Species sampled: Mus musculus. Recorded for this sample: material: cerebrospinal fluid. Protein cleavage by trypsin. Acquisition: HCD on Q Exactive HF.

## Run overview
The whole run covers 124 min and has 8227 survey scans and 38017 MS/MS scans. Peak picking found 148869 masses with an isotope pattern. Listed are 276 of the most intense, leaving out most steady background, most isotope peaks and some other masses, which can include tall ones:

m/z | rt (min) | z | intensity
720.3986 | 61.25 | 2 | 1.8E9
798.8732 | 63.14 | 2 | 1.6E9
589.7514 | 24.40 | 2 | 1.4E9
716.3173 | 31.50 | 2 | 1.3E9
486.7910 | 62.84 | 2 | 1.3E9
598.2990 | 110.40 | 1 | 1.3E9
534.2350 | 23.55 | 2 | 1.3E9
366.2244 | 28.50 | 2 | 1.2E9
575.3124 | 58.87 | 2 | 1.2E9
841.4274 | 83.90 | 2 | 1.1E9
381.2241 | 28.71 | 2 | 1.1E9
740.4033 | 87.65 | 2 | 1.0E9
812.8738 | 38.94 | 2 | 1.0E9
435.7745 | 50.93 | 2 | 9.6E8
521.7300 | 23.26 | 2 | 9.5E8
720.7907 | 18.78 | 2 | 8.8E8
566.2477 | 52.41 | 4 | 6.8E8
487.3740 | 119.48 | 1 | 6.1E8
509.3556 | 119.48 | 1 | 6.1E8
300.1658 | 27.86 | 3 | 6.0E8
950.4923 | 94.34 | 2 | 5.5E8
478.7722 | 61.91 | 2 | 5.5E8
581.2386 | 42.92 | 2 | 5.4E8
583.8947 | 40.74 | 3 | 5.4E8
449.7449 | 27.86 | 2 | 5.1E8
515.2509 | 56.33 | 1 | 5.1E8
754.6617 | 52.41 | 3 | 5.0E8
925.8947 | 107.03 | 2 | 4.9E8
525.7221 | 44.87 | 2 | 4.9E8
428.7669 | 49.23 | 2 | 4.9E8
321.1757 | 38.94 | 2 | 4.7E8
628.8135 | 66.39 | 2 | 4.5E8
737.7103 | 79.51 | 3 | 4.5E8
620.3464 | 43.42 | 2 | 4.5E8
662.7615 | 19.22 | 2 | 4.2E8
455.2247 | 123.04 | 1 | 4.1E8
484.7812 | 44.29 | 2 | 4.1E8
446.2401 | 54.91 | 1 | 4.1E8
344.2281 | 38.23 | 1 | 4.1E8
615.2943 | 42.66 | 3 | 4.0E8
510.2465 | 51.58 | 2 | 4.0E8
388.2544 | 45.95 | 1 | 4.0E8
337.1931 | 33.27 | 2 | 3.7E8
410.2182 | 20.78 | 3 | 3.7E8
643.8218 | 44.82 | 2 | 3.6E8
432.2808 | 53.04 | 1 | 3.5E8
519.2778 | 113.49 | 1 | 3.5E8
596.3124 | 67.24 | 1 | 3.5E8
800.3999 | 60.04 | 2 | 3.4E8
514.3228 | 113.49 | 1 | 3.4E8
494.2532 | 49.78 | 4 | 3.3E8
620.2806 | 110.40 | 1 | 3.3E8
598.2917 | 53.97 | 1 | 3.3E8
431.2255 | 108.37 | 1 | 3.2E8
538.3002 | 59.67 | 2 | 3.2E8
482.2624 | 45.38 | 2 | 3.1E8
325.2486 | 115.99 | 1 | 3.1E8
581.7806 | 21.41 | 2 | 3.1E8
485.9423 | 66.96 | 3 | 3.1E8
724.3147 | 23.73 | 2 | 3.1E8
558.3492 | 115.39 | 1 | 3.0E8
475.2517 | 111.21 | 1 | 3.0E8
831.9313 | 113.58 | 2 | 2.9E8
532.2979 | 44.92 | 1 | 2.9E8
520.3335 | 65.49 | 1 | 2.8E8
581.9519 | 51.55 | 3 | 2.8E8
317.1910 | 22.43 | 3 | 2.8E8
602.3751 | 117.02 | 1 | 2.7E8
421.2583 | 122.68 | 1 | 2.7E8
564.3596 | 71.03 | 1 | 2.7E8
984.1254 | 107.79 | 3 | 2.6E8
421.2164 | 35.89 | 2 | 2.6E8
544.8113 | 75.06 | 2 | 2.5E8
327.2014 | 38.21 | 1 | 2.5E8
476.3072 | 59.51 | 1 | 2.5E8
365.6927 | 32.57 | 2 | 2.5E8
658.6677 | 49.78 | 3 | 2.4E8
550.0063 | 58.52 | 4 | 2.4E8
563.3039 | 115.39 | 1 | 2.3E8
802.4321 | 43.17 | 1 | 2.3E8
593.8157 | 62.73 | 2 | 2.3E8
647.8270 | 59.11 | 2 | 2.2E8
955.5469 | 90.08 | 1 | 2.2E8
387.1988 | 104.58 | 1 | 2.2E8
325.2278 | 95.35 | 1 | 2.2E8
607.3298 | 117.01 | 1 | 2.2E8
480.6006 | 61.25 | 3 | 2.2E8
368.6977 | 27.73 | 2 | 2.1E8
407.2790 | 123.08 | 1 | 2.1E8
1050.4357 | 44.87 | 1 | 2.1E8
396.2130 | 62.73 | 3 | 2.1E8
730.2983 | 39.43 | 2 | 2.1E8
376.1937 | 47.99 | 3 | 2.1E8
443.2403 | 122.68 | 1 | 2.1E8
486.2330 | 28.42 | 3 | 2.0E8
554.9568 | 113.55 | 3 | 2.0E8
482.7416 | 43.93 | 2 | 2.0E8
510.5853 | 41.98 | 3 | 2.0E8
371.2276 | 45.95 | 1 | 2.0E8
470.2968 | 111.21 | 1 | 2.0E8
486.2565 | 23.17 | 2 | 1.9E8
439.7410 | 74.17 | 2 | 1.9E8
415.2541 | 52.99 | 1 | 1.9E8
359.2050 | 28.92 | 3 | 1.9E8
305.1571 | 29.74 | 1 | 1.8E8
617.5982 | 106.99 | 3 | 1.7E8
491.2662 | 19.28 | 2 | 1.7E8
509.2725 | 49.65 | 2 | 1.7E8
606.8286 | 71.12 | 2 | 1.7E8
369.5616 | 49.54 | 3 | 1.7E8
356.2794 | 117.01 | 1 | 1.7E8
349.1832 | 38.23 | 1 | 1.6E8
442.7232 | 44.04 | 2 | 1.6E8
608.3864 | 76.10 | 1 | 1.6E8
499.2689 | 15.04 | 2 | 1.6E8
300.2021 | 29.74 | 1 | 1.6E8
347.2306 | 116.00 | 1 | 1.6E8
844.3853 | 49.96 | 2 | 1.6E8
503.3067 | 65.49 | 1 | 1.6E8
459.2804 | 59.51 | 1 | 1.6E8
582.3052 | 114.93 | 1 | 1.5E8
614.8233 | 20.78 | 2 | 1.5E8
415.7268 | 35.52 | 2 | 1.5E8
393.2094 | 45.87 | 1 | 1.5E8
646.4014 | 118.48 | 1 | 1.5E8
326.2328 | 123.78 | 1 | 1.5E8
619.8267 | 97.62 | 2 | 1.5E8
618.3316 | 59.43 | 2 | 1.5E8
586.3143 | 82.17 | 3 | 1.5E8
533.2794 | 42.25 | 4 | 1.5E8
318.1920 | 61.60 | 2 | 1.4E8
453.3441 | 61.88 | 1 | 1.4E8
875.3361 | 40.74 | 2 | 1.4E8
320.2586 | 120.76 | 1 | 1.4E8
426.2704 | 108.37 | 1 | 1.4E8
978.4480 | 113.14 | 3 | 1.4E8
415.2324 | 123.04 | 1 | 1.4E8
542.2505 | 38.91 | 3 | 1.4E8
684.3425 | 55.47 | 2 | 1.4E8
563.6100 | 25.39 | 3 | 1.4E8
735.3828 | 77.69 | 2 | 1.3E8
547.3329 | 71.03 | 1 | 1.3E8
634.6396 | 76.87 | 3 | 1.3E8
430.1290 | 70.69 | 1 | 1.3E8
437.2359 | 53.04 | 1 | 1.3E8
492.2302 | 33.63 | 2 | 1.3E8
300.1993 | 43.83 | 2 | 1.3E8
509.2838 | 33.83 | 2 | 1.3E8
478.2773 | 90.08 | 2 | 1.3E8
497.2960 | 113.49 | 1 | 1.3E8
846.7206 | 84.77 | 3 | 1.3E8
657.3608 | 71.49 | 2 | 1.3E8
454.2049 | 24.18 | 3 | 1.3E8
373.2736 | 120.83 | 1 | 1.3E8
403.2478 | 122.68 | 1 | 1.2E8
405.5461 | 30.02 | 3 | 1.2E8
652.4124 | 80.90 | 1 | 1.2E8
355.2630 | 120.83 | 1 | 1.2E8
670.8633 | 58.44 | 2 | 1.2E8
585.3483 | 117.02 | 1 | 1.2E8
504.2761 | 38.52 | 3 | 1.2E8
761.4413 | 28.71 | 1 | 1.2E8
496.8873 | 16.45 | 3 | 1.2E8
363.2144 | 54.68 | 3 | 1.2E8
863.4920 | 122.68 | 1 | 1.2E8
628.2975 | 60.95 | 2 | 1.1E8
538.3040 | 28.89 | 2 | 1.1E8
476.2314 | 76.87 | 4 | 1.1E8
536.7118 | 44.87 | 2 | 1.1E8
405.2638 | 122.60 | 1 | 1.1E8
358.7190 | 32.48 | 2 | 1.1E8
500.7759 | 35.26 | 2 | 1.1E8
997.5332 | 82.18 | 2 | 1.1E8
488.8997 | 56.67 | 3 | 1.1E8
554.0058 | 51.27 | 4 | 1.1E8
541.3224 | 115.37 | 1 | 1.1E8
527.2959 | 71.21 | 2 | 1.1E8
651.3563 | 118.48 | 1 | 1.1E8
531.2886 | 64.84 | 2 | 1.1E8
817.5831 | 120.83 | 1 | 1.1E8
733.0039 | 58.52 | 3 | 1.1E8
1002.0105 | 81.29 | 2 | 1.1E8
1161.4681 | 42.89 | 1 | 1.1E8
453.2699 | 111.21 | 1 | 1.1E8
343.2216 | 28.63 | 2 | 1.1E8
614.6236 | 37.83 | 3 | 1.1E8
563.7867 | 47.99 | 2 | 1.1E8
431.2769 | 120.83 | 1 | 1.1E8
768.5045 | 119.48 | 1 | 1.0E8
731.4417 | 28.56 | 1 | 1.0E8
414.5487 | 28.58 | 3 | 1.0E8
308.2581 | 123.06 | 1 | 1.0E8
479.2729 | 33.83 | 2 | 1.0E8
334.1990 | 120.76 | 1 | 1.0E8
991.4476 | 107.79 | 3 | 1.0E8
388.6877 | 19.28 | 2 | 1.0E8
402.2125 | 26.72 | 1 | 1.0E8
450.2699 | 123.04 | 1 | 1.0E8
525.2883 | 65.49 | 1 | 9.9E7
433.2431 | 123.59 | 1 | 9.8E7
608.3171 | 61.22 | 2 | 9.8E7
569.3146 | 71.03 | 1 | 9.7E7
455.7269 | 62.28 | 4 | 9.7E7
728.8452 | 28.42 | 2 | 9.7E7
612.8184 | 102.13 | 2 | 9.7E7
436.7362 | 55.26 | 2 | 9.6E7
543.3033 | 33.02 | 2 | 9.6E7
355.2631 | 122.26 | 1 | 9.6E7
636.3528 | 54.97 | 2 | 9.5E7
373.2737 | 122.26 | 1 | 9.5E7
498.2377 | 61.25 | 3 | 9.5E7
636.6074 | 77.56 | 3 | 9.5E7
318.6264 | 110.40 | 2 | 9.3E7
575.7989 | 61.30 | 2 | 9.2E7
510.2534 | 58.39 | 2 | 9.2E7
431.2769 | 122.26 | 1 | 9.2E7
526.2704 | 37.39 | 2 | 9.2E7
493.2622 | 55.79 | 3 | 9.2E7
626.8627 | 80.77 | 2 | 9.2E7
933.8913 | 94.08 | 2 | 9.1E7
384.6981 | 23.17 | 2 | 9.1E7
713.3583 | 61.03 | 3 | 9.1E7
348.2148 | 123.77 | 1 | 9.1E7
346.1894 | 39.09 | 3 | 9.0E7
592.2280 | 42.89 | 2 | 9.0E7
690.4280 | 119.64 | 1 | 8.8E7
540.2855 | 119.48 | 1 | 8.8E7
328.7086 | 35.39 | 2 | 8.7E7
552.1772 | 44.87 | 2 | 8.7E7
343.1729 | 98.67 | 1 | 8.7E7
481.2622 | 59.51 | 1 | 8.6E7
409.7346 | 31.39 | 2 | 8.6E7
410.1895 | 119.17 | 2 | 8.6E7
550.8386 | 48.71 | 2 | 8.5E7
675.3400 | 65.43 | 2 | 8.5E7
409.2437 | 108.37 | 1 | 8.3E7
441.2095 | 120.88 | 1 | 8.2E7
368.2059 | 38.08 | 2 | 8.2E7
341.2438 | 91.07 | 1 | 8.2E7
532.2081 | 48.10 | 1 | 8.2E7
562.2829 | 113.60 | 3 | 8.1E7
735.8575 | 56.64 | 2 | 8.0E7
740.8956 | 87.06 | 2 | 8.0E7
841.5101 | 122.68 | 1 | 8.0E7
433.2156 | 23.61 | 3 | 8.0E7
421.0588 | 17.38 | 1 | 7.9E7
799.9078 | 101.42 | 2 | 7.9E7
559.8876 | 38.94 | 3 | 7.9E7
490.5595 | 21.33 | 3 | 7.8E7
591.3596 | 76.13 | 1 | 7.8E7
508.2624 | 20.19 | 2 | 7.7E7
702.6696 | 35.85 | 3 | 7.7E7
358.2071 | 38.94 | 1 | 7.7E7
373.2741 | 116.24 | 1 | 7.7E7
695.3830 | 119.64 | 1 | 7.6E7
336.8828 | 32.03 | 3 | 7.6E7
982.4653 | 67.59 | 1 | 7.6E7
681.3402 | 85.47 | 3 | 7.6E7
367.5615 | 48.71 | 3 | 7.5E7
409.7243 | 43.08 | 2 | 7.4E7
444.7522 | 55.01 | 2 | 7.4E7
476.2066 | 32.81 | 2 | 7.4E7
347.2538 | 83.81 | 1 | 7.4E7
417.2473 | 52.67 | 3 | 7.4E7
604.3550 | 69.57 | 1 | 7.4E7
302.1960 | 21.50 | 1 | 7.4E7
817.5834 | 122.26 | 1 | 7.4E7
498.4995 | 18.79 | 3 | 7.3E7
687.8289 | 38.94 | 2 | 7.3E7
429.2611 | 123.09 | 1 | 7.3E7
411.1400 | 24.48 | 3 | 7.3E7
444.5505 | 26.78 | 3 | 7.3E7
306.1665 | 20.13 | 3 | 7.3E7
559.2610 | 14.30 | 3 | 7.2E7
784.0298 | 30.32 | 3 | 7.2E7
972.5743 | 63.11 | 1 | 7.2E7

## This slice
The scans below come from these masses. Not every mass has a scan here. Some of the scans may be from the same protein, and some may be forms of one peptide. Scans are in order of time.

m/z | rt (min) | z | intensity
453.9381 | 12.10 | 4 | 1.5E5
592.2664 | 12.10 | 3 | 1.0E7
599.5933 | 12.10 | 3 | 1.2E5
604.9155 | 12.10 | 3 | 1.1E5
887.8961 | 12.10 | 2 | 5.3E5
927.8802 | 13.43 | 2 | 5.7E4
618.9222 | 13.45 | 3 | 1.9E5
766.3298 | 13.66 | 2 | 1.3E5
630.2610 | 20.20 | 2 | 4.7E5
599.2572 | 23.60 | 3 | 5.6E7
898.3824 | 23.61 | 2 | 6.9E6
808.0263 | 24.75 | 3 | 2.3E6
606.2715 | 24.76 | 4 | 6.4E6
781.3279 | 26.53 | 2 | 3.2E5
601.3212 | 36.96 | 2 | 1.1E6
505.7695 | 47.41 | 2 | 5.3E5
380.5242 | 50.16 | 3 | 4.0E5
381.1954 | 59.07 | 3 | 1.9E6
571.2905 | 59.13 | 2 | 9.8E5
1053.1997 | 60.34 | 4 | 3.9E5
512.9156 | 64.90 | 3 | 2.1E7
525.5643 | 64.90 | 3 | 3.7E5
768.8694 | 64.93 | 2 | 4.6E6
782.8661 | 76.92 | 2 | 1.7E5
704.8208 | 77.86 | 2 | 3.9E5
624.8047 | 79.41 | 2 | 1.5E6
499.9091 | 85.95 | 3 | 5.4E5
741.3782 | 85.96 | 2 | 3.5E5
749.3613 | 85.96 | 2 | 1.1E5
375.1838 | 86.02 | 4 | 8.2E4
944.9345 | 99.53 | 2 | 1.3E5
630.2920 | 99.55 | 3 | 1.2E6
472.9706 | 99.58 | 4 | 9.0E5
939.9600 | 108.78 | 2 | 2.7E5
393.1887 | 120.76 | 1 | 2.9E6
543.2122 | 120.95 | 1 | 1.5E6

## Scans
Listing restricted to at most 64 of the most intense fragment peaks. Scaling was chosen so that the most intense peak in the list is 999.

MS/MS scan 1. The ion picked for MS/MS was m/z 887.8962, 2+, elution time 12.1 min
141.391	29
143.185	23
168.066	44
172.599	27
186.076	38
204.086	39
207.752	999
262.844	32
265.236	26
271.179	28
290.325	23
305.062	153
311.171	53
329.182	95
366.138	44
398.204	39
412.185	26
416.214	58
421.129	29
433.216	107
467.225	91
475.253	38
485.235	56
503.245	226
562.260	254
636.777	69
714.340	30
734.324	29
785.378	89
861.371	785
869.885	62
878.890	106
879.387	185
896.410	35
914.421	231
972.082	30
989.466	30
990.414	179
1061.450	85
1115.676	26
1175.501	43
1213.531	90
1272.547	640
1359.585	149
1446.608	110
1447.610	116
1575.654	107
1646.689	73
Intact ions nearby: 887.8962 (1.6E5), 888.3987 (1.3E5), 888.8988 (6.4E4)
Best candidate: KAESSPNAEPSDEGNSR (confidence 0.99)
Matched peaks: 433.216 -> y4, 562.260 -> y5, 861.371 -> y8, 990.414 -> y9, 1061.450 -> y10, 1175.501 -> y11, 1272.547 -> y12, 636.777 -> y12++, 1359.585 -> y13, 1446.608 -> y14, 1575.654 -> y15, 1646.689 -> y16, 329.182 -> b3, 416.214 -> b4, 503.245 -> b5, 714.340 -> b7, 785.378 -> b8, 914.421 -> b9, 1213.531 -> b12, 311.171 -> b3-H2O, 398.204 -> b4-H2O, 485.235 -> b5-H2O, 896.410 -> b9-H2O, 475.253 -> a5, 878.890 -> precursor-H2O++, 879.387 -> precursor-NH3++, 412.185 -> internal PNAE, 1447.610 -> y14 iso1

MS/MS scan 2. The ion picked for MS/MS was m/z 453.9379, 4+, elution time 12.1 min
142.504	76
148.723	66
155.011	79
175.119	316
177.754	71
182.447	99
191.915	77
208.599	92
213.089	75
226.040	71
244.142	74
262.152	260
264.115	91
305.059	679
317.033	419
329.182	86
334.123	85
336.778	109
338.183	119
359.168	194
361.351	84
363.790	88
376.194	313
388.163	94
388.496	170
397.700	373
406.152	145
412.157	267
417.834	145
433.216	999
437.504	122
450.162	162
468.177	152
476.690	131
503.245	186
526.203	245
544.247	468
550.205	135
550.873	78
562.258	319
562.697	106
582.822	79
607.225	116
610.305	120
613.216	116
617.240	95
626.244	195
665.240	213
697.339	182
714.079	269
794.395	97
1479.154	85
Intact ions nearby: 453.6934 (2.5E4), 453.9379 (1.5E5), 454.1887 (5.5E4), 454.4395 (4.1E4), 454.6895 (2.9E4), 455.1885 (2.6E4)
Against scan 1, the neutral mass is about 37.94 Da heavier. Shared peaks include that scan's b3, b5, y4 and y5.
Best candidate: KAESSPNAEPSDEGNSR with a calcium ion in place of two protons (+37.947 Da) (unlocalised) (confidence 0.90)
Matched peaks: 175.119 -> y1, 262.152 -> y2, 376.194 -> y3, 433.216 -> y4, 562.258 -> y5, 450.162 -> y8++, 550.205 -> y10++, 607.225 -> y11++, 329.182 -> b3, 503.245 -> b5, 626.244 -> b12++, 244.142 -> y2-H2O, 359.168 -> y3-NH3, 208.599 -> y4-NH3++, 544.247 -> y5-H2O, 617.240 -> b12-H2O++

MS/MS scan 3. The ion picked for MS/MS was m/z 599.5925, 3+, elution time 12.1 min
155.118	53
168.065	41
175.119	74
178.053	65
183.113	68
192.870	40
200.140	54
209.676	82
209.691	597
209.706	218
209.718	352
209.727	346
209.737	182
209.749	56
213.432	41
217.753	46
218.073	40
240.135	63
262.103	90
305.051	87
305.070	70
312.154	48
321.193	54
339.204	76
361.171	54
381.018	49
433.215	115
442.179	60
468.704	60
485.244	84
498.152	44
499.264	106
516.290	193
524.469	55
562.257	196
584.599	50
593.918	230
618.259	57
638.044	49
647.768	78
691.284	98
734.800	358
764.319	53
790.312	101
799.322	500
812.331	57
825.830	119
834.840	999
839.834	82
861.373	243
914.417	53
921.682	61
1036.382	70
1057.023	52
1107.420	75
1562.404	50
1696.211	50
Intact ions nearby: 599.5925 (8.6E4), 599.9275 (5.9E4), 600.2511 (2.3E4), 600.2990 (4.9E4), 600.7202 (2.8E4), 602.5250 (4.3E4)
Against scan 1, this peptide measures about 21.98 Da heavier. Recurring here: that scan's y4, y5 and y8. Shifted by that mass, divided by the ion's charge: scan 1's y12++ to 647.768.
Best candidate: KAESSPNAEPSDEGNSR, carrying a sodium ion in place of a proton (+21.982 Da) at an undetermined site (confidence 0.90)
Matched peaks: 175.119 -> y1, 433.215 -> y4, 562.257 -> y5, 764.319 -> y7, 861.373 -> y8, 647.768 -> y12++, 691.284 -> y13++, 734.800 -> y14++, 799.322 -> y15++, 834.840 -> y16++, 200.140 -> b2, 468.704 -> b9++, 618.259 -> b12++, 790.312 -> y15-H2O++, 825.830 -> y16-H2O++, 183.113 -> b2-NH3, 312.154 -> b3-NH3, 593.918 -> precursor-NH3+++

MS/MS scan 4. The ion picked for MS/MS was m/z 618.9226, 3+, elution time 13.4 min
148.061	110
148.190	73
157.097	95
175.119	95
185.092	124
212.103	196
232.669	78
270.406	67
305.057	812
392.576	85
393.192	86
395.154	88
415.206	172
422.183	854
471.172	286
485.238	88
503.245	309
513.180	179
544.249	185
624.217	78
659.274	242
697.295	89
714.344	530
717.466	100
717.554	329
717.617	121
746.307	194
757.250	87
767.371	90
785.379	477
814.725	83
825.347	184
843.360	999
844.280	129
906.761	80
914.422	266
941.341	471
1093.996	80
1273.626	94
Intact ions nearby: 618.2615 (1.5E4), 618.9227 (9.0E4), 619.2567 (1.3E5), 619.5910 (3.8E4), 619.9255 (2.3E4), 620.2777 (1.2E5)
Compared with scan 1, this peptide measures about 79.97 Da heavier. Recurring here: scan 1's b5, b7, b8 and b9. Moved by the same mass: scan 1's y4 to 513.180, y8 to 941.341.
Best candidate: KAESSPNAEPSDEGNS[Phospho]R (confidence 0.95)
Matched peaks: 175.119 -> y1, 513.180 -> y4, 757.250 -> y6, 844.280 -> y7, 941.341 -> y8, 471.172 -> y8++, 503.245 -> b5, 714.344 -> b7, 785.379 -> b8, 393.192 -> b8++, 914.422 -> b9, 415.206 -> y4-H3PO4, 544.249 -> y5-H3PO4, 624.217 -> y5-H2O, 659.274 -> y6-H3PO4, 746.307 -> y7-H3PO4, 843.360 -> y8-H3PO4, 422.183 -> y8-H3PO4++, 485.238 -> b5-H2O, 767.371 -> b8-H2O, 157.097 -> internal SP-CO, 185.092 -> internal SP, 212.103 -> internal PN

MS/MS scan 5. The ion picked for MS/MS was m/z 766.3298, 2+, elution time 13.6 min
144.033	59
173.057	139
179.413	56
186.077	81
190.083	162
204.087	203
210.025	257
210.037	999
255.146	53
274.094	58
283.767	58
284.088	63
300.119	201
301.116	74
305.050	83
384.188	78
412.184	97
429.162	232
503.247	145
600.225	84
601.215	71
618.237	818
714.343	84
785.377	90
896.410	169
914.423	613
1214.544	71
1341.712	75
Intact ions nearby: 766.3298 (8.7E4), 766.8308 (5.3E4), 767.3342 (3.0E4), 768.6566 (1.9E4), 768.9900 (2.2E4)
Against scan 1, this peptide measures about 243.13 Da lighter. Shared peaks include scan 1's b5, b7, b8 and b9. Shifted by that mass: scan 1's y4 to 190.083 (y2 here), y8 to 618.237 (y6 here).
Best candidate: KAESSPNAEPSDEGN (confidence 0.90)
Matched peaks: 190.083 -> y2, 618.237 -> y6, 503.247 -> b5, 714.343 -> b7, 785.377 -> b8, 914.423 -> b9, 173.057 -> y2-NH3, 301.116 -> y3-H2O, 600.225 -> y6-H2O, 601.215 -> y6-NH3, 384.188 -> b8-H2O++, 896.410 -> b9-H2O, 300.119 -> internal PSD, 412.184 -> internal PNAE, 429.162 -> internal EPSD

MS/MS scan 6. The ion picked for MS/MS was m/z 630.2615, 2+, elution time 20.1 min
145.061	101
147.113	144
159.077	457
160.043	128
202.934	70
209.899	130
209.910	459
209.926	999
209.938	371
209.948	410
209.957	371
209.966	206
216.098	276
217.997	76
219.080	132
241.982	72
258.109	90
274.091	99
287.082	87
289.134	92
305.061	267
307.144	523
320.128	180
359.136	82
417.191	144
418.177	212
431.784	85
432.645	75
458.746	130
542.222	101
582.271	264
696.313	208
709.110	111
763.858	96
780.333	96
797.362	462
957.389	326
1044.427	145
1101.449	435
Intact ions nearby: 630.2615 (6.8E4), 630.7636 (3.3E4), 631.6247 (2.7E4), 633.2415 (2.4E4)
Best candidate: SAGSC[Carbamidomethyl]TNFQC[Carbamidomethyl]K (confidence 0.99)
Matched peaks: 147.113 -> y1, 307.144 -> y2, 582.271 -> y4, 696.313 -> y5, 797.362 -> y6, 957.389 -> y7, 1044.427 -> y8, 1101.449 -> y9, 159.077 -> b2, 216.098 -> b3, 289.134 -> y2-H2O, 417.191 -> y3-H2O, 418.177 -> y3-NH3, 780.333 -> y6-NH3, 542.222 -> y9-H2O++, 145.061 -> internal GS

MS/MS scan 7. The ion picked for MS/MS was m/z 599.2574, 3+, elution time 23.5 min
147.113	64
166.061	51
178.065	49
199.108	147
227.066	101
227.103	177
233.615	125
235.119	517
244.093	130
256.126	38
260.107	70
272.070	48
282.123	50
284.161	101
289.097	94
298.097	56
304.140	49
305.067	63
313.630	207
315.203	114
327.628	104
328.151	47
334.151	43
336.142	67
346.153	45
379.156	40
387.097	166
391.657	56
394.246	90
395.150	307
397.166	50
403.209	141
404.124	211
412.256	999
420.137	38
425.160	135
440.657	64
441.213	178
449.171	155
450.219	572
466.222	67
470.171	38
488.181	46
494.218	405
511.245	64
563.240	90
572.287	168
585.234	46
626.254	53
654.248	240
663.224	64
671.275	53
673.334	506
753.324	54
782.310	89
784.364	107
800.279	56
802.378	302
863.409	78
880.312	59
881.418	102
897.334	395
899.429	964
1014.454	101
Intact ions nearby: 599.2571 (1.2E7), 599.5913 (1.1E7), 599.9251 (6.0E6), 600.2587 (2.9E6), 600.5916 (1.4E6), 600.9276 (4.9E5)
Best candidate: PHC[Carbamidomethyl]VC[Carbamidomethyl]QDPETC[Carbamidomethyl]PPAK (confidence 0.99)
Matched peaks: 147.113 -> y1, 315.203 -> y3, 412.256 -> y4, 572.287 -> y5, 673.334 -> y6, 802.378 -> y7, 899.429 -> y8, 450.219 -> y8++, 1014.454 -> y9, 235.119 -> b2, 395.150 -> b3, 494.218 -> b4, 654.248 -> b5, 327.628 -> b5++, 782.310 -> b6, 391.657 -> b6++, 897.334 -> b7, 449.171 -> b7++, 394.246 -> y4-H2O, 784.364 -> y7-H2O, 881.418 -> y8-H2O, 441.213 -> y8-H2O++, 880.312 -> b7-NH3, 440.657 -> b7-NH3++, 466.222 -> a4, 626.254 -> a5, 199.108 -> internal PE-CO, 227.103 -> internal PE, 244.093 -> internal QD, 260.107 -> internal C[Carbamidomethyl]V, 289.097 -> internal C[Carbamidomethyl]Q, 298.097 -> internal HC[Carbamidomethyl], 328.151 -> internal PET, 397.166 -> internal HC[Carbamidomethyl]V, 404.124 -> internal C[Carbamidomethyl]QD, 420.137 -> internal C[Carbamidomethyl]VC[Carbamidomethyl], 488.181 -> internal PETC[Carbamidomethyl], 585.234 -> internal PETC[Carbamidomethyl]P

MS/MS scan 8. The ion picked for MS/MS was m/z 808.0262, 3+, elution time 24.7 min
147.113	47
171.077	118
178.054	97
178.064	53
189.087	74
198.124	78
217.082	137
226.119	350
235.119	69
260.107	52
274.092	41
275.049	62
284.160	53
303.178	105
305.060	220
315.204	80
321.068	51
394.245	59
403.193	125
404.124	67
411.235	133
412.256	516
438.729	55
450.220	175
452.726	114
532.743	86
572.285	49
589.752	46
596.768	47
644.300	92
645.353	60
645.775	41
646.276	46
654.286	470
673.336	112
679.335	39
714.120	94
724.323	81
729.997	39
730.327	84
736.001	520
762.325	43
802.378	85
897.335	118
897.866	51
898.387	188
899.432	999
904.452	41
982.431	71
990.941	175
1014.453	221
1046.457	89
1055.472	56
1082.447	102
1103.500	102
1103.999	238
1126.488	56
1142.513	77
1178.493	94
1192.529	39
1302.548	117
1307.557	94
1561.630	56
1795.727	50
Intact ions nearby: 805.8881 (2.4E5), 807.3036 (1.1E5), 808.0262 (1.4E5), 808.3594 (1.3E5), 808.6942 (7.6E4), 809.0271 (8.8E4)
Relative to scan 7, this peptide measures about 626.31 Da heavier. Shared peaks include scan 7's y3, y4, y5, y6, y7, y8, y8++ and y9. Shifted by that mass, divided by the ion's charge: scan 7's b7++ to 762.325 (b13++ here).
Best candidate: TDPQGKPHC[Carbamidomethyl]VC[Carbamidomethyl]QDPETC[Carbamidomethyl]PPAK (confidence 0.99)
Matched peaks: 147.113 -> y1, 315.204 -> y3, 412.256 -> y4, 572.285 -> y5, 673.336 -> y6, 802.378 -> y7, 899.432 -> y8, 450.220 -> y8++, 1014.453 -> y9, 1142.513 -> y10, 1302.548 -> y11, 898.387 -> y15++, 990.941 -> y17++, 1103.500 -> y19++, 736.001 -> y19+++, 217.082 -> b2, 762.325 -> b13++, 394.245 -> y4-H2O, 982.431 -> y17-NH3++, 1046.457 -> y18-NH3++, 189.087 -> a2, 198.124 -> internal PQ-CO, 226.119 -> internal PQ, 235.119 -> internal PH, 260.107 -> internal C[Carbamidomethyl]V, 404.124 -> internal C[Carbamidomethyl]QD, 411.235 -> internal PQGK, 645.353 -> internal PQGKPH, 1103.999 -> y19++ iso1

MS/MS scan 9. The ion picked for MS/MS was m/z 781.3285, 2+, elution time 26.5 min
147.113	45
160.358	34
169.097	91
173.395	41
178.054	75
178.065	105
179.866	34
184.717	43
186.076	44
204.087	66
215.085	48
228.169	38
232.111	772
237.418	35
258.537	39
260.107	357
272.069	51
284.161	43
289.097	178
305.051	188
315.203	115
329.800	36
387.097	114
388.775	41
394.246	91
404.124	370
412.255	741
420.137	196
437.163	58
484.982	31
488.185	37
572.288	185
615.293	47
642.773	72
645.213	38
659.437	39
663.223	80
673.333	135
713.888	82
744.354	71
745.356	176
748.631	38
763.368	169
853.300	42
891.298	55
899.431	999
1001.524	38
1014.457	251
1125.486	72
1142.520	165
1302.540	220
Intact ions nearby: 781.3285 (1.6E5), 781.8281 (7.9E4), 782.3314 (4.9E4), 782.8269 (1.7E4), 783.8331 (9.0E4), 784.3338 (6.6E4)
Relative to scan 7, the neutral mass is about 234.11 Da lighter. The peaks in common include that scan's y1, y3, y4, y5, y6, y8 and y9. Shifted by that mass: that scan's b4 to 260.107 (b2 here), b5 to 420.137 (b3 here), b7 to 663.223 (b5 here).
Best candidate: C[Carbamidomethyl]VC[Carbamidomethyl]QDPETC[Carbamidomethyl]PPAK (confidence 0.99)
Matched peaks: 147.113 -> y1, 315.203 -> y3, 412.255 -> y4, 572.288 -> y5, 673.333 -> y6, 899.431 -> y8, 1014.457 -> y9, 1142.520 -> y10, 1302.540 -> y11, 260.107 -> b2, 420.137 -> b3, 663.223 -> b5, 394.246 -> y4-H2O, 1125.486 -> y10-NH3, 642.773 -> y11-H2O++, 645.213 -> b5-H2O, 232.111 -> a2, 169.097 -> internal PA, 289.097 -> internal C[Carbamidomethyl]Q, 404.124 -> internal C[Carbamidomethyl]QD, 488.185 -> internal PETC[Carbamidomethyl]

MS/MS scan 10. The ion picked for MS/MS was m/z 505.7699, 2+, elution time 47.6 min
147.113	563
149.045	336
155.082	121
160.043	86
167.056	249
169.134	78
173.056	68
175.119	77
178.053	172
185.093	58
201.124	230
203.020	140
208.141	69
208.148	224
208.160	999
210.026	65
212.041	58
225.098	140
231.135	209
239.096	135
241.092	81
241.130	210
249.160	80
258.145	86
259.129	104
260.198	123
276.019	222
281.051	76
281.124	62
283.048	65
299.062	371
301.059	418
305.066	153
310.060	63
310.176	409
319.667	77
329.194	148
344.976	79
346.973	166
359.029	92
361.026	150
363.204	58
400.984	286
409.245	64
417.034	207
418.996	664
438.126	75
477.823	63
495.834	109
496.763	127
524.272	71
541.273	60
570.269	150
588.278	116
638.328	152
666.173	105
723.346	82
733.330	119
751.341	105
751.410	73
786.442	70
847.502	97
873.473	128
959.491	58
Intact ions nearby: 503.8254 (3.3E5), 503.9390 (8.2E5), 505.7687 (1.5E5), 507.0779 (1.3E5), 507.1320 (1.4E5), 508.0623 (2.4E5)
Best candidate: HSLSYYLK (confidence 0.98)
Matched peaks: 147.113 -> y1, 260.198 -> y2, 786.442 -> y6, 873.473 -> y7, 225.098 -> b2, 588.278 -> b5, 751.341 -> b6, 570.269 -> b5-H2O, 733.330 -> b6-H2O, 723.346 -> a6, 496.763 -> precursor-H2O++

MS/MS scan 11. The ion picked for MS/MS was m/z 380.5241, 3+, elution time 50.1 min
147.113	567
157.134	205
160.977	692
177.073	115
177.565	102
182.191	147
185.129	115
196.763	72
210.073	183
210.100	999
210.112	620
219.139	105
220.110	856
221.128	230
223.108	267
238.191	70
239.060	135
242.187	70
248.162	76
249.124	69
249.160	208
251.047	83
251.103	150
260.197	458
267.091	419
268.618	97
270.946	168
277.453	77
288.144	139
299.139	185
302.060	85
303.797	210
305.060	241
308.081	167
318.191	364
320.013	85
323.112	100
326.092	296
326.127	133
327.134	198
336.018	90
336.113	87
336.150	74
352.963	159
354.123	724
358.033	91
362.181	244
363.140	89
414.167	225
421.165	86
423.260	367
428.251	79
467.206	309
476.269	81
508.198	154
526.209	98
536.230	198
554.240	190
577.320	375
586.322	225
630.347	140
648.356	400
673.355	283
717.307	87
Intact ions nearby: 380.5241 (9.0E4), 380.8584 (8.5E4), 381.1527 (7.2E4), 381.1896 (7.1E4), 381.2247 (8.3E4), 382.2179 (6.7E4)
Compared with scan 10, the neutral mass is about 129.03 Da heavier. Recurring here: that scan's y1 and y2. Shifted by that mass: scan 10's b2 to 354.123 (b3 here), b5 to 717.307 (b6 here).
Best candidate: M[Oxidation]HS[Dehydrated]LSYYLK (confidence 0.50)
Matched peaks: 147.113 -> y1, 260.197 -> y2, 423.260 -> y3, 586.322 -> y4, 673.355 -> y5, 354.123 -> b3, 177.565 -> b3++, 467.206 -> b4, 554.240 -> b5, 717.307 -> b6, 242.187 -> y2-H2O, 267.091 -> b2-H2O, 336.113 -> b3-H2O, 536.230 -> b5-H2O, 268.618 -> b5-H2O++, 326.127 -> a3, 414.167 -> internal SYY

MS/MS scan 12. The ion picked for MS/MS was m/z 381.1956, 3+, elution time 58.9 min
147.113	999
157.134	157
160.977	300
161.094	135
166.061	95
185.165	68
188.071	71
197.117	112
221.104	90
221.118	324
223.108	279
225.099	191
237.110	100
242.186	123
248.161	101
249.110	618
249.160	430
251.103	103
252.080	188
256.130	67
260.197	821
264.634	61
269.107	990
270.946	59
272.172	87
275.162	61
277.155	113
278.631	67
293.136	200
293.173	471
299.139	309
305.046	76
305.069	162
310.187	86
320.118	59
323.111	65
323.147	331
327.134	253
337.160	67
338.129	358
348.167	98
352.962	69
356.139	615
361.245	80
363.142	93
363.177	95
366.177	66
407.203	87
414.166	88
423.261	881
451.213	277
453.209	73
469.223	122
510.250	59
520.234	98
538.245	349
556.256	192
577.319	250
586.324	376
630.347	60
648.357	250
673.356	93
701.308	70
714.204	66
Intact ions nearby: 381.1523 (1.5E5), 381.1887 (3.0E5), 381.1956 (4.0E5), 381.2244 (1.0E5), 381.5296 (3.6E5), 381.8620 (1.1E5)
Against scan 10, this peptide measures about 131.04 Da heavier. Shared peaks include that scan's y1 and y2. Shifted by that mass: scan 10's b2 to 356.139 (b3 here).
Best candidate: MHSLSYYLK (confidence 0.99)
Matched peaks: 147.113 -> y1, 260.197 -> y2, 423.261 -> y3, 586.324 -> y4, 673.356 -> y5, 269.107 -> b2, 356.139 -> b3, 469.223 -> b4, 556.256 -> b5, 278.631 -> b5++, 242.186 -> y2-H2O, 338.129 -> b3-H2O, 451.213 -> b4-H2O, 538.245 -> b5-H2O, 701.308 -> b6-H2O, 223.108 -> internal SY-CO, 225.099 -> internal HS, 249.160 -> internal YL-CO, 251.103 -> internal SY, 277.155 -> internal YL, 299.139 -> internal YY-CO, 327.134 -> internal YY, 414.166 -> internal SYY

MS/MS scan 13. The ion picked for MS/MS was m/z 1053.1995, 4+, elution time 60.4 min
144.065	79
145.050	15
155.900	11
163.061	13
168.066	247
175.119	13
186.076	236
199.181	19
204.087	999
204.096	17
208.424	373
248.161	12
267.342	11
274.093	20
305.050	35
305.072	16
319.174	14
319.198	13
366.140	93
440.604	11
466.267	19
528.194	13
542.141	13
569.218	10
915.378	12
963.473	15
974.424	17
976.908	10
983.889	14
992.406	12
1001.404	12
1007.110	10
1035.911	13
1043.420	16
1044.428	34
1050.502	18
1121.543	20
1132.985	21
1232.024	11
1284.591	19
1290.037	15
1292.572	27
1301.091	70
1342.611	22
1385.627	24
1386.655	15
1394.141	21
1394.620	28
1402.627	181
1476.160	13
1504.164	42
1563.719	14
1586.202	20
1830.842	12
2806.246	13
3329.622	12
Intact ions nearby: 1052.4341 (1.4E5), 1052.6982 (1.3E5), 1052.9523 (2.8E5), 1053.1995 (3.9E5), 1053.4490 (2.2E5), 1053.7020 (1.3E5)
Best candidate: ILDQAC[Carbamidomethyl]GTDNQTYASSC[Carbamidomethyl]HLFATK plus an N-glycan near 1607 Da; its composition is open, taking the precursor as the M+2 isotope peak (confidence 0.90)
Matched peaks: 248.161 -> y2, 319.198 -> y3, 466.267 -> y4, 963.473 -> y8, 1050.502 -> y9, 1121.543 -> y10, 1284.591 -> y11, 974.424 -> b9, 1132.985 -> b20-H2O++, 199.181 -> a2, 144.065 -> ox HexNAc fragment, 168.066 -> ox HexNAc-2H2O, 186.076 -> ox HexNAc-H2O, 204.087 -> ox HexNAc, 366.140 -> ox HexHexNAc, 528.194 -> ox Hex2HexNAc, 1301.091 -> Y0++, 1402.627 -> Y1++, 1504.164 -> Y2++

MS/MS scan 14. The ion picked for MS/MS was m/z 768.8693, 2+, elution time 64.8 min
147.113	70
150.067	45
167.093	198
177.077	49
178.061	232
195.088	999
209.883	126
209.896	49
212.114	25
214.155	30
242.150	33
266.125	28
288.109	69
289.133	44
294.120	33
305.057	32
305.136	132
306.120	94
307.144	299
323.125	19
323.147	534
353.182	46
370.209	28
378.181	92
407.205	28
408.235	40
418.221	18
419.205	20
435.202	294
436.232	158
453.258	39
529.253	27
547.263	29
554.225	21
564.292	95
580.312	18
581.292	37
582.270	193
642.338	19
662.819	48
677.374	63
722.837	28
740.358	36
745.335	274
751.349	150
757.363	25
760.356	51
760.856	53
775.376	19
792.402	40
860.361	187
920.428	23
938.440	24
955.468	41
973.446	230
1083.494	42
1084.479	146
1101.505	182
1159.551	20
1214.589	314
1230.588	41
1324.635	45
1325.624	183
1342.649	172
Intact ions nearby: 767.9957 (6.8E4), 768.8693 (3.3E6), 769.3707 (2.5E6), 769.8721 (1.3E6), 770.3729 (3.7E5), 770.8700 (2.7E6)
Best candidate: GHQLQLDYFGAC[Carbamidomethyl]K (confidence 0.99)
Matched peaks: 147.113 -> y1, 307.144 -> y2, 378.181 -> y3, 435.202 -> y4, 582.270 -> y5, 745.335 -> y6, 860.361 -> y7, 973.446 -> y8, 1101.505 -> y9, 1214.589 -> y10, 1342.649 -> y11, 740.358 -> y12++, 195.088 -> b2, 323.147 -> b3, 436.232 -> b4, 564.292 -> b5, 677.374 -> b6, 792.402 -> b7, 955.468 -> b8, 1159.551 -> b10, 1230.588 -> b11, 289.133 -> y2-H2O, 1083.494 -> y9-H2O, 1084.479 -> y9-NH3, 1324.635 -> y11-H2O, 1325.624 -> y11-NH3, 662.819 -> y11-H2O++, 177.077 -> b2-H2O, 305.136 -> b3-H2O, 306.120 -> b3-NH3, 418.221 -> b4-H2O, 419.205 -> b4-NH3, 547.263 -> b5-NH3, 775.376 -> b7-NH3, 938.440 -> b8-NH3, 167.093 -> a2, 408.235 -> a4, 760.356 -> precursor-NH3++, 214.155 -> internal QL-CO, 242.150 -> internal QL, 266.125 -> internal HQ, 370.209 -> internal QLQ, 760.856 -> precursor-NH3++ iso1

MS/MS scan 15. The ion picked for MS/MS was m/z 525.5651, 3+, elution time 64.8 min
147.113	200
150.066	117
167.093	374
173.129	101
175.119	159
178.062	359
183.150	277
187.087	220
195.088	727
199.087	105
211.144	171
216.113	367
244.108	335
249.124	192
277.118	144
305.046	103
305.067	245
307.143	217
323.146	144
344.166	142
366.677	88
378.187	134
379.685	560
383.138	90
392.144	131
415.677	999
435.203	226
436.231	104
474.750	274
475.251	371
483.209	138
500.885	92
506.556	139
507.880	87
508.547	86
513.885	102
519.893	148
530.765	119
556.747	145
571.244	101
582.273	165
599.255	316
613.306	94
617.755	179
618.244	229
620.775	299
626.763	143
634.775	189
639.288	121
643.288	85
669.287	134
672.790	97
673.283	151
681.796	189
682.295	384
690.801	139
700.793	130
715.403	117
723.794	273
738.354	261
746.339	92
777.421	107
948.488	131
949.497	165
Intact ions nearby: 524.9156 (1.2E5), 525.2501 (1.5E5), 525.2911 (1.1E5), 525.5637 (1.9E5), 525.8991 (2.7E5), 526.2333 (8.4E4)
Against scan 14, the neutral mass is about 37.95 Da heavier. Recurring here: scan 14's b2, b3, b4, y1, y2, y4 and y5.
Best candidate: GHQLQLDYFGAC[Carbamidomethyl]K and a calcium ion in place of two protons (+37.947 Da), position not fixed by the fragments (confidence 0.90)
Matched peaks: 147.113 -> y1, 307.143 -> y2, 435.203 -> y4, 582.273 -> y5, 690.801 -> y11++, 506.556 -> y12+++, 195.088 -> b2, 323.146 -> b3, 436.231 -> b4, 415.677 -> b7++, 599.255 -> b10++, 634.775 -> b11++, 681.796 -> y11-H2O++, 682.295 -> y11-NH3++, 167.093 -> a2, 519.893 -> precursor-NH3+++

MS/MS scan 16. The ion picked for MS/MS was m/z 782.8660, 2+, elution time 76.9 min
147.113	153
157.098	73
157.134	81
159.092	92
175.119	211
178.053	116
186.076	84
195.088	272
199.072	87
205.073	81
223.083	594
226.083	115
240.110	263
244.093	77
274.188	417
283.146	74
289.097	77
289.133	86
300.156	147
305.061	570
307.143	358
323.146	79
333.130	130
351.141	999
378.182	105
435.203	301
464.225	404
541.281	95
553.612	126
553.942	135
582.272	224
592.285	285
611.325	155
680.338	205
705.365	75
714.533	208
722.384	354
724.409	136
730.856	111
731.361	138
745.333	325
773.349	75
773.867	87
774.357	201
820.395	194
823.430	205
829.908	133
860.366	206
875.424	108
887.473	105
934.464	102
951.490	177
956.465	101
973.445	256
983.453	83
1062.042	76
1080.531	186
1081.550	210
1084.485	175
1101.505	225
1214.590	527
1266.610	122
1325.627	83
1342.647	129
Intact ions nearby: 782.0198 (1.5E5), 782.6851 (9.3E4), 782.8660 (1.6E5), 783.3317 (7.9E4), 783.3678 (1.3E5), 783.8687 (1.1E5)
Relative to scan 14, this peptide measures about 27.99 Da heavier. Shared peaks include that scan's y4, y5, y6, y7, y8, y9, y10 and y11. Moved by the same mass: that scan's b2 to 223.083, b3 to 351.141, b4 to 464.225, b5 to 592.285, b6 to 705.365.
Best candidate: [Formyl]-GHQLQLDYFGAC[Carbamidomethyl]K (confidence 0.85)
Matched peaks: 147.113 -> y1, 307.143 -> y2, 378.182 -> y3, 435.203 -> y4, 582.272 -> y5, 745.333 -> y6, 860.366 -> y7, 973.445 -> y8, 1101.505 -> y9, 1214.590 -> y10, 1342.647 -> y11, 223.083 -> b2, 351.141 -> b3, 464.225 -> b4, 592.285 -> b5, 705.365 -> b6, 820.395 -> b7, 983.453 -> b8, 289.133 -> y2-H2O, 1084.485 -> y9-NH3, 1325.627 -> y11-NH3, 205.073 -> b2-H2O, 333.130 -> b3-H2O, 195.088 -> a2, 323.146 -> a3, 773.867 -> precursor-H2O++, 774.357 -> precursor-NH3++, 289.097 -> internal GAC[Carbamidomethyl]

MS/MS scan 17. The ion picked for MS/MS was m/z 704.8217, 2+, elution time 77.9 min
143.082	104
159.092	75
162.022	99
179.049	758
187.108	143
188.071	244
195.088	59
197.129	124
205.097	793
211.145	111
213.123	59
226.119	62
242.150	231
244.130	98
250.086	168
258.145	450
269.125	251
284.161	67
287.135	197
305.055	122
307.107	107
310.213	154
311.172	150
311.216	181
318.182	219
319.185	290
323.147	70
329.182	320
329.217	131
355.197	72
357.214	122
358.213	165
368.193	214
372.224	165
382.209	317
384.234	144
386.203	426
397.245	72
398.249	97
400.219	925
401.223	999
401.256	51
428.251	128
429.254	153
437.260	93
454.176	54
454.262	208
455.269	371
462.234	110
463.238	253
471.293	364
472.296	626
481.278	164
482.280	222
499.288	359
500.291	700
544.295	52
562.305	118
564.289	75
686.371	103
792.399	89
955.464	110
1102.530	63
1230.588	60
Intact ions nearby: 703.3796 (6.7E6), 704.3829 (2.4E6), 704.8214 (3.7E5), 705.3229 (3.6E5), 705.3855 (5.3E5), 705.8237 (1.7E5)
Against scan 14, the neutral mass is about 128.10 Da lighter. The peaks in common include that scan's b2, b3, b5, b7, b8 and b11. Moved by the same mass: that scan's y2 to 179.049 (y1 here), y3 to 250.086 (y2 here), y4 to 307.107 (y3 here), y5 to 454.176 (y4 here).
Best candidate: GHQLQLDYFGAC[Carbamidomethyl] (confidence 0.90)
Matched peaks: 179.049 -> y1, 250.086 -> y2, 307.107 -> y3, 454.176 -> y4, 195.088 -> b2, 323.147 -> b3, 564.289 -> b5, 792.399 -> b7, 955.464 -> b8, 1102.530 -> b9, 1230.588 -> b11

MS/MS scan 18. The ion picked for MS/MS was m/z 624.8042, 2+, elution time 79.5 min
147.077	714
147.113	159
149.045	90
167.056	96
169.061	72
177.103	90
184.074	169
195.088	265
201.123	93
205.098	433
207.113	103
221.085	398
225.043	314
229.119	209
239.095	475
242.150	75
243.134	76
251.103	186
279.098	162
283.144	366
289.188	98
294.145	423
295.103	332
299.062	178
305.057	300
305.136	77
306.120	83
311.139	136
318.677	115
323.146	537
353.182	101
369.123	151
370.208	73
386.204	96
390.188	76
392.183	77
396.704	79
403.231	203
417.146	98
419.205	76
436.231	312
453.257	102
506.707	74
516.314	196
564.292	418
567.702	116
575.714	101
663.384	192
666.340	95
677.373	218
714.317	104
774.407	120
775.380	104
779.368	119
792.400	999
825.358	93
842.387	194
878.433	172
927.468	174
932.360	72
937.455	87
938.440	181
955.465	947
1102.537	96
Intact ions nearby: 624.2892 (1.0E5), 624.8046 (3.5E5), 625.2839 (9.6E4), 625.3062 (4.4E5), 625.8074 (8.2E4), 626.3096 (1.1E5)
Against scan 17, the neutral mass is about 160.03 Da lighter. The peaks in common include scan 17's b2, b3, b5, b7, b8 and b9. Moved by the same mass: that scan's y3 to 147.077 (y2 here), y4 to 294.145 (y3 here).
Best candidate: GHQLQLDYFGA (confidence 0.99)
Matched peaks: 147.077 -> y2, 294.145 -> y3, 195.088 -> b2, 323.146 -> b3, 436.231 -> b4, 564.292 -> b5, 677.373 -> b6, 792.400 -> b7, 396.704 -> b7++, 955.465 -> b8, 1102.537 -> b9, 305.136 -> b3-H2O, 306.120 -> b3-NH3, 419.205 -> b4-NH3, 775.380 -> b7-NH3, 937.455 -> b8-H2O, 938.440 -> b8-NH3, 927.468 -> a8, 177.103 -> internal FG-CO, 201.123 -> internal LD-CO, 205.098 -> internal FG, 229.119 -> internal LD, 242.150 -> internal QL, 251.103 -> internal DY-CO, 279.098 -> internal DY, 283.144 -> internal YF-CO, 311.139 -> internal YF, 370.208 -> internal QLQ, 392.183 -> internal LDY

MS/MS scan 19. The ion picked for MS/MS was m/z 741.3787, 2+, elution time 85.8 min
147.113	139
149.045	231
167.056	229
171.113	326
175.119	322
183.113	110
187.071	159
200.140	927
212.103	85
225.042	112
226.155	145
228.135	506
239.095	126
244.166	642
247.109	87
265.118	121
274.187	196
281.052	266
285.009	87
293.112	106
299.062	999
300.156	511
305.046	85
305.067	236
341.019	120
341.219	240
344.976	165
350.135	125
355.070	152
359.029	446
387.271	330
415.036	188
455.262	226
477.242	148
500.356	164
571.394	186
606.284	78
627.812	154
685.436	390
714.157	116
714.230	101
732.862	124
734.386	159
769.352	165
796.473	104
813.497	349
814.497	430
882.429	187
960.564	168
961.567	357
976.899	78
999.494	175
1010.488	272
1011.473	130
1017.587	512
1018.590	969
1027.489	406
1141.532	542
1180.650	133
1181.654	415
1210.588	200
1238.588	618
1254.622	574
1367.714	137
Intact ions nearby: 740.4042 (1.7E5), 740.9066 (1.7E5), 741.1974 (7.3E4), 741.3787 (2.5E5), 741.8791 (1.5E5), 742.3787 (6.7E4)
Best candidate: NILMQLYEPNPK + a sodium ion in place of a proton (+21.982 Da) (site open) (confidence 0.90)
Matched peaks: 147.113 -> y1, 244.166 -> y2, 455.262 -> y4, 606.284 -> y5, 769.352 -> y6, 882.429 -> y7, 1010.488 -> y8, 1141.532 -> y9, 1254.622 -> y10, 627.812 -> y10++, 1367.714 -> y11, 228.135 -> b2, 341.219 -> b3, 1027.489 -> b8, 1238.588 -> b10, 226.155 -> y2-H2O, 200.140 -> a2, 999.494 -> a8, 1210.588 -> a10, 732.862 -> precursor-NH3++

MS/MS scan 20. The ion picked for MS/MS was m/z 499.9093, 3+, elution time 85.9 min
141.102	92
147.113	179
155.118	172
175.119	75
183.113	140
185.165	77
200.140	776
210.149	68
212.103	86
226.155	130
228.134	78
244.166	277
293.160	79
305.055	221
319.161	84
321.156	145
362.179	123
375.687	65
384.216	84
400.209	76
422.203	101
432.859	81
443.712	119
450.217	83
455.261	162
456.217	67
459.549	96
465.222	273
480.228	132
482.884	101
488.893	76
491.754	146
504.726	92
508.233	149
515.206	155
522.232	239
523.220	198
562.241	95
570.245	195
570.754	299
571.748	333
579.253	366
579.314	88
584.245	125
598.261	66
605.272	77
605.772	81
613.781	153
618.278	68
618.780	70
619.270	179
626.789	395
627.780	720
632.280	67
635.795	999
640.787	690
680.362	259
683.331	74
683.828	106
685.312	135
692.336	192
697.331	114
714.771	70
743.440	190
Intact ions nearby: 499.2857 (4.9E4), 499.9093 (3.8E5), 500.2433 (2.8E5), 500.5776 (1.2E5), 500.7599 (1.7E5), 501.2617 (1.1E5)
Relative to scan 19, this peptide measures about 15.96 Da heavier. Recurring here: scan 19's b2, y1, y2 and y4. Moved by the same mass, divided by the ion's charge: scan 19's y10++ to 635.795.
Best candidate: NILMQLYEPNPK with a calcium ion in place of two protons (+37.947 Da) (unlocalised) (confidence 0.90)
Matched peaks: 147.113 -> y1, 244.166 -> y2, 455.261 -> y4, 579.253 -> y9++, 635.795 -> y10++, 692.336 -> y11++, 228.134 -> b2, 226.155 -> y2-H2O, 504.726 -> y8-H2O++, 570.245 -> y9-H2O++, 626.789 -> y10-H2O++, 683.331 -> y11-H2O++, 683.828 -> y11-NH3++, 200.140 -> a2

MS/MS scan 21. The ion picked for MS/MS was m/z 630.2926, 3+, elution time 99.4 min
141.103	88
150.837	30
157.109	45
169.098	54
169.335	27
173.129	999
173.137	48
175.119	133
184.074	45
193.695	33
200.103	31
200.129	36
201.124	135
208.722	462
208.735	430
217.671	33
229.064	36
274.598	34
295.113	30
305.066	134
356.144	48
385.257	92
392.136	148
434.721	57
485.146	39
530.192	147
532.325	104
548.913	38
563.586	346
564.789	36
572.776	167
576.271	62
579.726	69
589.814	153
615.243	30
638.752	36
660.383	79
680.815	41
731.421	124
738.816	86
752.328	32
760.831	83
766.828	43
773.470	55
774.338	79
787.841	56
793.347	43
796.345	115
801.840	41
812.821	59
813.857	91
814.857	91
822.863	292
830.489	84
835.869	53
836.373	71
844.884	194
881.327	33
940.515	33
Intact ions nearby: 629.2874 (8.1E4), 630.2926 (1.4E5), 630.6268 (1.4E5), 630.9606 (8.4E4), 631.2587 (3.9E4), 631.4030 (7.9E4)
Best candidate: SIPAC[Carbamidomethyl]TDFEVAQFPLR plus a calcium ion in place of two protons (+37.947 Da), site not determined (confidence 0.90)
Matched peaks: 175.119 -> y1, 385.257 -> y3, 532.325 -> y4, 660.383 -> y5, 731.421 -> y6, 830.489 -> y7, 572.776 -> y9++, 680.815 -> y11++, 760.831 -> y12++, 796.345 -> y13++, 844.884 -> y14++, 563.586 -> y14+++, 201.124 -> b2, 157.109 -> y1-H2O, 787.841 -> y13-NH3++, 835.869 -> y14-H2O++, 173.129 -> a2, 141.103 -> internal PA-CO, 169.098 -> internal PA, 200.103 -> internal AQ, 836.373 -> y14-H2O++ iso1

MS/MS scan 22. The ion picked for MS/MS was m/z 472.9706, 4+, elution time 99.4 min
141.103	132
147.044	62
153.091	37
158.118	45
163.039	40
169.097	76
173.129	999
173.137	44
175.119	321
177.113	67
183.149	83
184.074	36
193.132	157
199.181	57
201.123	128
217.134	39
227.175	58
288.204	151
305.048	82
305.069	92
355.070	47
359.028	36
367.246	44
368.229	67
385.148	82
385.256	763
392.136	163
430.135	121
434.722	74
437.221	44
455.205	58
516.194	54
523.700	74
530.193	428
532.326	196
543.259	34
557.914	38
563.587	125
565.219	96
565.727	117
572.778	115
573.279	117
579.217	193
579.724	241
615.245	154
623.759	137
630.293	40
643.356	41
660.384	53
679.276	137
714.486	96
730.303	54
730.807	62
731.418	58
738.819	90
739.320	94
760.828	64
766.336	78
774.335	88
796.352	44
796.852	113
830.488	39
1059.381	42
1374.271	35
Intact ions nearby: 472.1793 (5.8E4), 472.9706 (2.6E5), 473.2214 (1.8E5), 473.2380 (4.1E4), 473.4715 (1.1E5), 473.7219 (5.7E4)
The same neutral mass as scan 21, at another charge and at about the same time. Recurring here: scan 21's y3, y4, y5, y6, y7, y9++, y12++ and y13++.
Best candidate: SIPAC[Carbamidomethyl]TDFEVAQFPLR with a calcium ion in place of two protons (+37.947 Da); the site is not settled (confidence 0.90)
Matched peaks: 175.119 -> y1, 288.204 -> y2, 385.256 -> y3, 193.132 -> y3++, 532.326 -> y4, 660.384 -> y5, 731.418 -> y6, 830.488 -> y7, 572.778 -> y9++, 760.828 -> y12++, 796.352 -> y13++, 201.123 -> b2, 630.293 -> b6, 1059.381 -> b9, 367.246 -> y3-H2O, 368.229 -> y3-NH3, 643.356 -> y5-NH3, 173.129 -> a2, 141.103 -> internal PA-CO, 169.097 -> internal PA, 573.279 -> y9++ iso1

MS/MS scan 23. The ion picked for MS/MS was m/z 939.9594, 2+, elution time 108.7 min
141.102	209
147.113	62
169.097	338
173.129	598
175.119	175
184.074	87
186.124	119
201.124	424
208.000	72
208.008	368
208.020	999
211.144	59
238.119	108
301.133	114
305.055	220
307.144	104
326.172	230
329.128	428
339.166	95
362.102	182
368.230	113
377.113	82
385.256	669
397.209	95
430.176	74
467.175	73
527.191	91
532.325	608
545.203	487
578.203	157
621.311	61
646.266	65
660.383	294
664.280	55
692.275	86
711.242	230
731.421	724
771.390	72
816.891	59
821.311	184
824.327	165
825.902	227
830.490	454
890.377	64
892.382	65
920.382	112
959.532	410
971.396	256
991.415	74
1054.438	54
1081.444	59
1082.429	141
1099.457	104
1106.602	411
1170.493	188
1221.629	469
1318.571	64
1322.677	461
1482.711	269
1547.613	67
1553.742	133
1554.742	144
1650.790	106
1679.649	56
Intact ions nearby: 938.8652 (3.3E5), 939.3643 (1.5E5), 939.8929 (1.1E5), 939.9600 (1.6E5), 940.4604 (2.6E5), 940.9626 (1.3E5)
Compared with scan 22, the neutral mass is about 9.95 Da lighter. The peaks in common include scan 22's y1, y3, y4, y5, y6 and y7.
Best candidate: [Formyl]-SIPAC[Carbamidomethyl]TDFEVAQFPLR (confidence 0.75) or S[Formyl]IPAC[Carbamidomethyl]TDFEVAQFPLR (confidence 0.10)
Matched peaks (first sequence): 175.119 -> y1, 385.256 -> y3, 532.325 -> y4, 660.383 -> y5, 731.421 -> y6, 830.490 -> y7, 959.532 -> y8, 1106.602 -> y9, 1221.629 -> y10, 1322.677 -> y11, 1482.711 -> y12, 1553.742 -> y13, 1650.790 -> y14, 825.902 -> y14++, 326.172 -> b3, 397.209 -> b4, 920.382 -> b8, 368.230 -> y3-NH3, 816.891 -> y14-H2O++, 201.124 -> a2, 892.382 -> a8, 141.102 -> internal PA-CO, 169.097 -> internal PA, 211.144 -> internal IP, 329.128 -> internal PAC[Carbamidomethyl], 377.113 -> internal C[Carbamidomethyl]TD, 430.176 -> internal PAC[Carbamidomethyl]T, 545.203 -> internal PAC[Carbamidomethyl]TD, 692.275 -> internal PAC[Carbamidomethyl]TDF, 1554.742 -> y13 iso1

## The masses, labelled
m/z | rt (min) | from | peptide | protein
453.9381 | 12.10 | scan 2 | KAESSPNAEPSDEGNSR with a calcium ion in place of two protons (+37.947 Da) (unlocalised) | Sparcl1
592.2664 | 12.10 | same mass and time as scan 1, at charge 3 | KAESSPNAEPSDEGNSR | Sparcl1
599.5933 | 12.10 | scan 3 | KAESSPNAEPSDEGNSR with a sodium ion in place of a proton (+21.982 Da); the site is not settled | Sparcl1
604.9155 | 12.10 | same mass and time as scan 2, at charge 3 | KAESSPNAEPSDEGNSR plus a calcium ion in place of two protons (+37.947 Da), site not determined | Sparcl1
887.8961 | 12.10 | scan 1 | KAESSPNAEPSDEGNSR | Sparcl1
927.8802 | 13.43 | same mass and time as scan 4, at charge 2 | KAESSPNAEPSDEGNS[Phospho]R | Sparcl1
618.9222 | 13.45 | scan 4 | KAESSPNAEPSDEGNS[Phospho]R | Sparcl1
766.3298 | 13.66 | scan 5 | KAESSPNAEPSDEGN | Sparcl1
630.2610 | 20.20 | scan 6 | SAGSC[Carbamidomethyl]TNFQC[Carbamidomethyl]K | Sparcl1
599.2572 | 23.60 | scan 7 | PHC[Carbamidomethyl]VC[Carbamidomethyl]QDPETC[Carbamidomethyl]PPAK | Sparcl1
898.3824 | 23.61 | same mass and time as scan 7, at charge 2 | PHC[Carbamidomethyl]VC[Carbamidomethyl]QDPETC[Carbamidomethyl]PPAK | Sparcl1
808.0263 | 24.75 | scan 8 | TDPQGKPHC[Carbamidomethyl]VC[Carbamidomethyl]QDPETC[Carbamidomethyl]PPAK | Sparcl1
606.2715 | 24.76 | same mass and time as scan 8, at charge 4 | TDPQGKPHC[Carbamidomethyl]VC[Carbamidomethyl]QDPETC[Carbamidomethyl]PPAK | Sparcl1
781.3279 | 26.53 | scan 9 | C[Carbamidomethyl]VC[Carbamidomethyl]QDPETC[Carbamidomethyl]PPAK | Sparcl1
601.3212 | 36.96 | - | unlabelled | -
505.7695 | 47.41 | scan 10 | HSLSYYLK | Sparcl1
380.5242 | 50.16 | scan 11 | M[Oxidation]HS[Dehydrated]LSYYLK (uncertain) | Sparcl1, if the peptide is right
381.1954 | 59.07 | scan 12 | MHSLSYYLK | Sparcl1
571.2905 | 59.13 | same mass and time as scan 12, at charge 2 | MHSLSYYLK | Sparcl1
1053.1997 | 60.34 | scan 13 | ILDQAC[Carbamidomethyl]GTDNQTYASSC[Carbamidomethyl]HLFATK with an N-glycan of about 1607 Da, composition not settled, taking the precursor as the M+2 isotope peak | Sparcl1
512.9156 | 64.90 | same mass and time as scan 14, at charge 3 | GHQLQLDYFGAC[Carbamidomethyl]K | Sparcl1
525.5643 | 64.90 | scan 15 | GHQLQLDYFGAC[Carbamidomethyl]K plus a calcium ion in place of two protons (+37.947 Da), site not determined | Sparcl1
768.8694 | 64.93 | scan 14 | GHQLQLDYFGAC[Carbamidomethyl]K | Sparcl1
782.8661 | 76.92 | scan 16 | [Formyl]-GHQLQLDYFGAC[Carbamidomethyl]K | Sparcl1
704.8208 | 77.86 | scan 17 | GHQLQLDYFGAC[Carbamidomethyl] | Sparcl1
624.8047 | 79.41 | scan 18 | GHQLQLDYFGA | Sparcl1
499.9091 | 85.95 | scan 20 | NILMQLYEPNPK and a calcium ion in place of two protons (+37.947 Da), position not fixed by the fragments | Sparcl1
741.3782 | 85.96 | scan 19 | NILMQLYEPNPK and a sodium ion in place of a proton (+21.982 Da), position not fixed by the fragments | Sparcl1
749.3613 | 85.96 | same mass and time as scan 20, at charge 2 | NILMQLYEPNPK with a calcium ion in place of two protons (+37.947 Da) (unlocalised) | Sparcl1
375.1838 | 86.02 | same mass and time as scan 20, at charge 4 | NILMQLYEPNPK plus a calcium ion in place of two protons (+37.947 Da), site not determined | Sparcl1
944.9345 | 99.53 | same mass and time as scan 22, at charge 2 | SIPAC[Carbamidomethyl]TDFEVAQFPLR, carrying a calcium ion in place of two protons (+37.947 Da) at an undetermined site | Sparcl1
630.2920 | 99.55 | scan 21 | SIPAC[Carbamidomethyl]TDFEVAQFPLR and a calcium ion in place of two protons (+37.947 Da), position not fixed by the fragments | Sparcl1
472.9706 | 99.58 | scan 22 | SIPAC[Carbamidomethyl]TDFEVAQFPLR with a calcium ion in place of two protons (+37.947 Da) (unlocalised) | Sparcl1
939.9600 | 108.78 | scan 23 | [Formyl]-SIPAC[Carbamidomethyl]TDFEVAQFPLR (site uncertain) | Sparcl1
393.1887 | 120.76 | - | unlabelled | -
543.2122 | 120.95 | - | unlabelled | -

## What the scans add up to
- Scans 1, 2, 3, 4, 5, 6, 7, 8, 9, 10, 12, 13, 14, 15, 16, 17, 18, 19, 20, 21, 22 and 23: 14 peptides of SPARC-like protein 1 (Sparcl1, P70663). These scans cover residues 362-370, 396-412, 415-425, 432-475, 484-512 and 519-530 of its 650 residues. Scan 11 may belong here too.